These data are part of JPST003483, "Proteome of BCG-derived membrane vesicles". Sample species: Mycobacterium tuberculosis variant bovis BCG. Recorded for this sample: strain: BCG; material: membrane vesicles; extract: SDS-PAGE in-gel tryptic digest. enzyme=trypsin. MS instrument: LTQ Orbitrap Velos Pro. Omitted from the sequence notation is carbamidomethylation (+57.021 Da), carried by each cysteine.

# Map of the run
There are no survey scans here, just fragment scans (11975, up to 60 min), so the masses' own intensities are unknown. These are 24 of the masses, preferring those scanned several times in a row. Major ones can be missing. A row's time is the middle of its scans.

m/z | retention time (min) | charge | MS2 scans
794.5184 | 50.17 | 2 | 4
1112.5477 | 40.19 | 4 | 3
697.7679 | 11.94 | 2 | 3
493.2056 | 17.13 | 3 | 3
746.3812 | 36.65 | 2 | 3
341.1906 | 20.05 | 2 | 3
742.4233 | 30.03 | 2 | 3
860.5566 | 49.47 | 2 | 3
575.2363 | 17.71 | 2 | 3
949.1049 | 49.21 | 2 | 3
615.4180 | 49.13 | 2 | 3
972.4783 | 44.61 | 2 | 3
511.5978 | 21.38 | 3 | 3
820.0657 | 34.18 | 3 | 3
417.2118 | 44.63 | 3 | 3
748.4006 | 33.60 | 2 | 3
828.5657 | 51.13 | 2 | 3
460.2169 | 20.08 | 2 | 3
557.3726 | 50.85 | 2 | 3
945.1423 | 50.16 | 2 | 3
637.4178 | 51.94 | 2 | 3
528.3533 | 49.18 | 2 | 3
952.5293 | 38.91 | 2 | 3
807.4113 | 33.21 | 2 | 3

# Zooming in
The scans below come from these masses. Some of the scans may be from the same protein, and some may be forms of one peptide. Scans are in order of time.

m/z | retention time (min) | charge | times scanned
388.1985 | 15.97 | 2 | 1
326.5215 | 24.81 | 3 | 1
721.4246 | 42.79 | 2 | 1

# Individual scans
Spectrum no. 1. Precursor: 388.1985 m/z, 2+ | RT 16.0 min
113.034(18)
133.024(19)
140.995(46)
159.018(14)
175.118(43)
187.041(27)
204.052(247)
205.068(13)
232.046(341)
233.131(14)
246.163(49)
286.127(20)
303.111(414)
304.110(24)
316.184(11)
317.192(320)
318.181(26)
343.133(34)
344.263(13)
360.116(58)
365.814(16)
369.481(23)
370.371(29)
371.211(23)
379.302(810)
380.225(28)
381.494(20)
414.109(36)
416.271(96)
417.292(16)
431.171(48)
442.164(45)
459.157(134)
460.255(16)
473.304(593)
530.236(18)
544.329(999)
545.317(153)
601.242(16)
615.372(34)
Fragment matches: 175.118 y1, 246.163 y2, 303.111 b3, 304.110 b3 isotope, 317.192 y3, 416.271 y4, 473.304 y5, 530.236 b6, 544.329 y6, 615.372 y7
Likeliest peptide: CAAGVAAR (confidence 99%)

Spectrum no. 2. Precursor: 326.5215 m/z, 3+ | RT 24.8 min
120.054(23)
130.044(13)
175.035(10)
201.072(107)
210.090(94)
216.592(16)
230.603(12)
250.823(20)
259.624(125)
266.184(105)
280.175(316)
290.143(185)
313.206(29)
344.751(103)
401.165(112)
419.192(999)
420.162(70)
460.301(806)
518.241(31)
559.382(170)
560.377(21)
Fragment matches: 210.090 y3^2+, 259.624 y4^2+, 280.175 b5^2+, 290.143 y2, 313.206 b3, 401.165 y3-H2O, 419.192 y3, 460.301 b4, 518.241 y4, 559.382 b5, 560.377 b5 isotope
Likeliest peptide: KLAFVEDR (confidence 50%)

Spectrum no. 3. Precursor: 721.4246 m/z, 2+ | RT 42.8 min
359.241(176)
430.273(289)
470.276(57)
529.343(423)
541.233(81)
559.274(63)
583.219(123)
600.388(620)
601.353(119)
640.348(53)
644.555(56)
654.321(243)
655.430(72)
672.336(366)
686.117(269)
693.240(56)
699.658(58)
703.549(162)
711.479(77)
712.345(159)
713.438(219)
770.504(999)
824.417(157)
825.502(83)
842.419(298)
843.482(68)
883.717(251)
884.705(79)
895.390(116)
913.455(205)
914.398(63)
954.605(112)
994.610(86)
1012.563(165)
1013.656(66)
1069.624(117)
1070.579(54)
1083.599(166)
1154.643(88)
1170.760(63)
Fragment matches: 359.241 y3, 430.273 y4, 529.343 y5, 559.274 b6, 600.388 y6, 654.321 b7-H2O, 672.336 b7, 770.504 y8, 954.605 y10, 1012.563 b11, 1069.624 y11, 1083.599 b12, 1154.643 b13
Likeliest peptide: ASLTDALGIAVAALR (confidence 99%)

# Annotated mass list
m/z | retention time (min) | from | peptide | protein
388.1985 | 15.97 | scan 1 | CAAGVAAR | pepA
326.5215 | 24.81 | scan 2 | KLAFVEDR (uncertain) | enc, if the peptide is right
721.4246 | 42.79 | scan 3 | ASLTDALGIAVAALR | a variant or close relative of prcA